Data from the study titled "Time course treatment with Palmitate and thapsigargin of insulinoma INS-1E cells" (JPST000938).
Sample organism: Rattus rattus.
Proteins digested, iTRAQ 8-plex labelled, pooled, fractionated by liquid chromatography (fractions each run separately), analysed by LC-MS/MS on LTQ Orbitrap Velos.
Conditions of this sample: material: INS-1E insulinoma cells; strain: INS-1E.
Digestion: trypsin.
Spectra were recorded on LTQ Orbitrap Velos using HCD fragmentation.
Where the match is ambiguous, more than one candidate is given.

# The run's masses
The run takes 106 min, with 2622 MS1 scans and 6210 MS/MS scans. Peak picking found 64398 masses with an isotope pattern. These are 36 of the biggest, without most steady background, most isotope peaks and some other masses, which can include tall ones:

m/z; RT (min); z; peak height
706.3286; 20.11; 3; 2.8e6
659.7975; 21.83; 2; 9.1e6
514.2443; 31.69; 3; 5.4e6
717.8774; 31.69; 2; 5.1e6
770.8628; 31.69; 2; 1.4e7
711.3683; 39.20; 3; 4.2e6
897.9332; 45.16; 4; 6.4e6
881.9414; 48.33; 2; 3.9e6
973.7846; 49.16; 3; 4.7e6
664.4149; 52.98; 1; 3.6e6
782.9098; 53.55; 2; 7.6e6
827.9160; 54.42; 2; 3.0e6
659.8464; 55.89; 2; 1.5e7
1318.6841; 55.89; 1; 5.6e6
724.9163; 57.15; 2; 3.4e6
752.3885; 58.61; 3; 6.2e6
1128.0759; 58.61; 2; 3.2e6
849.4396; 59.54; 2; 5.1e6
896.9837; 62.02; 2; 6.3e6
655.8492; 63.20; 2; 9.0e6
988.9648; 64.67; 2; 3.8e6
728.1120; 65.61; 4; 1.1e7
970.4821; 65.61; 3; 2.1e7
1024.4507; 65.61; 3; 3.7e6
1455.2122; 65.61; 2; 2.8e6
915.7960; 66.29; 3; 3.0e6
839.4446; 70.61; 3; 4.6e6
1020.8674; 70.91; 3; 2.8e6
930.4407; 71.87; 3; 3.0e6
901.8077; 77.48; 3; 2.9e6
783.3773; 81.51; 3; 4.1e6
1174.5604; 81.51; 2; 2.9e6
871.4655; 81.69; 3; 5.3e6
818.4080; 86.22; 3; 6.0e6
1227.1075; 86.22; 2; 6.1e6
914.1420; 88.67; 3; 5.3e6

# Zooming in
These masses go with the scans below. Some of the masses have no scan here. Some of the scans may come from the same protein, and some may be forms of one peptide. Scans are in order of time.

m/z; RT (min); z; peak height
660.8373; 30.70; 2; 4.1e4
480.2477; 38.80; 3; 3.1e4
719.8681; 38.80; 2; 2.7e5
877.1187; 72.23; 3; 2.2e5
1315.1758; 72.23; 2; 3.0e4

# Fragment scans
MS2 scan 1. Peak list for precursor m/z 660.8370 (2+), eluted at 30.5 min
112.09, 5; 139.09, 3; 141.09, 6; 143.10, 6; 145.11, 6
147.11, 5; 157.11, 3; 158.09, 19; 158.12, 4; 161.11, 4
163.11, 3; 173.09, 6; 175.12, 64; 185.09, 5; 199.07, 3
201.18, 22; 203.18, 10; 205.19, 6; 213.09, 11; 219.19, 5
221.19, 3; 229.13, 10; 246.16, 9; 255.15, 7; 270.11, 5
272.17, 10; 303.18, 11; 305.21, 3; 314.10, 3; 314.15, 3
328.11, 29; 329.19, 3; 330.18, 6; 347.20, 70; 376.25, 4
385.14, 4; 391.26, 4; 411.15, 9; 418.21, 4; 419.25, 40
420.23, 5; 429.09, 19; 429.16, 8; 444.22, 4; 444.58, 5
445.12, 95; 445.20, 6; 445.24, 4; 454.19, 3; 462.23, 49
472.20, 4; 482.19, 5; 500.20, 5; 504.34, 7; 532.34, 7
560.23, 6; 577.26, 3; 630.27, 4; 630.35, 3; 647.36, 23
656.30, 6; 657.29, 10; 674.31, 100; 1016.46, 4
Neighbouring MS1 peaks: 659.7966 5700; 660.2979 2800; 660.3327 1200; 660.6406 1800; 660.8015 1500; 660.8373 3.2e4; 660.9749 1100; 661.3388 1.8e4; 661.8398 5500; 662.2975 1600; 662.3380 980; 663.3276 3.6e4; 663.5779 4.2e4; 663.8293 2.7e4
Best match: [iTRAQ8plex]-NLDPDDTAR
Match probability: 0.99
Identified fragments:
ion	m/z
R-NH3 immonium	112.09
y1-H2O	157.11
y1-NH3	158.09
internal TA	173.09
y1	175.12
internal DP-CO	185.09
internal DP	213.09
y2-NH3	229.13
y2	246.16
tag ion	305.21
internal DPD	328.11
y3-H2O	329.19
y3-NH3	330.18
y3	347.20
a1	391.26
b1	419.25
internal PDDT	429.16
y4-H2O	444.22
y4	462.23
internal PDDTA	500.20
a2	504.34
b2	532.34
y5-NH3	560.23
y5	577.26
b3	647.36
y6-H2O	656.30
y6-NH3	657.29
y6	674.31

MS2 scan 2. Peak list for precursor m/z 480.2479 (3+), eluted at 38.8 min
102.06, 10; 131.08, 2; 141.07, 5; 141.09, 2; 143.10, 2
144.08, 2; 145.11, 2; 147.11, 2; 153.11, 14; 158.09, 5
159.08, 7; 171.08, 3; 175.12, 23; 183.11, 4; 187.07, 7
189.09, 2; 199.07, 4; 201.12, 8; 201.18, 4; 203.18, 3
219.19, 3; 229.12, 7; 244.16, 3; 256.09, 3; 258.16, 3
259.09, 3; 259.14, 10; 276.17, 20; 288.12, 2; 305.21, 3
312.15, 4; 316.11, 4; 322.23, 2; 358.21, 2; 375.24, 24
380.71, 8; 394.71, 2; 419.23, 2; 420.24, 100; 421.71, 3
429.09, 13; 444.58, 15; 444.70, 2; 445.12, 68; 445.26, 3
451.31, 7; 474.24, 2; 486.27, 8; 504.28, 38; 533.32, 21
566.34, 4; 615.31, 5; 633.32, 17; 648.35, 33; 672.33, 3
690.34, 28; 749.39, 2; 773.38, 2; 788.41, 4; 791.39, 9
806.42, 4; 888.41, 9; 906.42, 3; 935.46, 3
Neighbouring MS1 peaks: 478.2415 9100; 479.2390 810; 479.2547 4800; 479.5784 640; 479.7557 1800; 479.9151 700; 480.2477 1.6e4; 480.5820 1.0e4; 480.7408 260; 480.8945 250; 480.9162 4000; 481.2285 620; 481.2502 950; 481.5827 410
Best match: [iTRAQ8plex]-DLDTGEEVTR
Match probability: 0.99
Identified fragments:
ion	m/z
E immonium	102.06
internal TG-CO	131.08
internal TG-H2O	141.07
y1-NH3	158.09
internal TG	159.08
y1	175.12
internal VT-H2O	183.11
internal GE	187.07
internal VT	201.12
internal LD	229.12
y2-H2O	258.16
internal EE	259.09
y2-NH3	259.14
y2	276.17
internal TGE	288.12
tag ion	305.21
internal GEE	316.11
y3-NH3	358.21
y3	375.24
b1	420.24
y8-H2O^2	444.70
parent-H2O^3	474.24
y4-H2O	486.27
y4	504.28
b2	533.32
y5-H2O	615.31
y5	633.32
b3	648.35
y6-H2O	672.33
y6	690.34
b4	749.39
y7-H2O	773.38
b5-H2O	788.41
y7	791.39
b5	806.42
y8-H2O	888.41
y8	906.42
b6	935.46

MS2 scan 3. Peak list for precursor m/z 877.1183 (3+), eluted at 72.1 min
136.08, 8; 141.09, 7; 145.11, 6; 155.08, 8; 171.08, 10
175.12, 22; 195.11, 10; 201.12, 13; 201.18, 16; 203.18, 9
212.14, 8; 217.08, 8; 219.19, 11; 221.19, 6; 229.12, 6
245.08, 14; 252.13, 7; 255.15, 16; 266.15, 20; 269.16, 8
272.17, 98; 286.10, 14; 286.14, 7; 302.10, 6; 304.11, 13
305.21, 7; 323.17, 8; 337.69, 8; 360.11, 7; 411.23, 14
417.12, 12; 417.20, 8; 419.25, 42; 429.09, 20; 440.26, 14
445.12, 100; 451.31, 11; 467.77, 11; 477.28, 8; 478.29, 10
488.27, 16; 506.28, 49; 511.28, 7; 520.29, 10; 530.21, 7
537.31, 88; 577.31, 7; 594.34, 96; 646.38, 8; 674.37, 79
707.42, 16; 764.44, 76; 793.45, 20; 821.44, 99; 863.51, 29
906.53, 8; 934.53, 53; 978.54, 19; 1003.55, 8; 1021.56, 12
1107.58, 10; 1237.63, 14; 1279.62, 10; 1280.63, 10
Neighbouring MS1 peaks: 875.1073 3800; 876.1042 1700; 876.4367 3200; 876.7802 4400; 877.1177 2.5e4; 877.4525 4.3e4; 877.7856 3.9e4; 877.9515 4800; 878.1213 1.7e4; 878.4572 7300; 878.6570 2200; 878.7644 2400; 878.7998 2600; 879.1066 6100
Best match: [iTRAQ8plex]-NSPAFLSTDLGDEDVGLGPPAPR
Match probability: 0.99
Identified fragments:
ion	m/z
internal GP	155.08
y1	175.12
internal PP	195.11
internal LS	201.12
internal TD	217.08
internal DL	229.12
internal DE	245.08
internal GPP	252.13
y2-NH3	255.15
internal PPA	266.15
y5^2	269.16
y2	272.17
internal STD-H2O	286.10
internal DLG	286.14
internal STD	304.11
tag ion	305.21
internal GPPA	323.17
internal DED	360.11
internal GDED	417.12
internal LSTD	417.20
b1	419.25
y4	440.26
a2	478.29
b2-H2O	488.27
b2	506.28
y5-NH3	520.29
y5	537.31
y6-NH3	577.31
y6	594.34
a4	646.38
b4	674.37
y7	707.42
y8	764.44
a5	793.45
b5	821.44
y9	863.51
a6	906.53
b6	934.53
y10	978.54
b7-H2O	1003.55
b7	1021.56
y11	1107.58
b9	1237.63
y13	1279.62
y13 M+1	1280.63

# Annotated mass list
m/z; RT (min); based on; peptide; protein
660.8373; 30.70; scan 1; [iTRAQ8plex]-NLDPDDTAR; Shank2
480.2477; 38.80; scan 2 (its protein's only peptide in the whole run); [iTRAQ8plex]-DLDTGEEVTR; Ttll12 (rests on one peptide)
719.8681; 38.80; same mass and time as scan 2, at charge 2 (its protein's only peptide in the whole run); [iTRAQ8plex]-DLDTGEEVTR; Ttll12 (rests on one peptide)
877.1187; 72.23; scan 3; [iTRAQ8plex]-NSPAFLSTDLGDEDVGLGPPAPR; Shank2
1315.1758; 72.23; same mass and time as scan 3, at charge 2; [iTRAQ8plex]-NSPAFLSTDLGDEDVGLGPPAPR; Shank2

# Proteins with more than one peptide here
- Scans 1 and 3: 2 peptides of SH3 and multiple ankyrin repeat domains protein 2 (Shank2, Q9QX74, Rattus norvegicus). These scans cover residues 344-352 and 723-745 of its 1474 residues.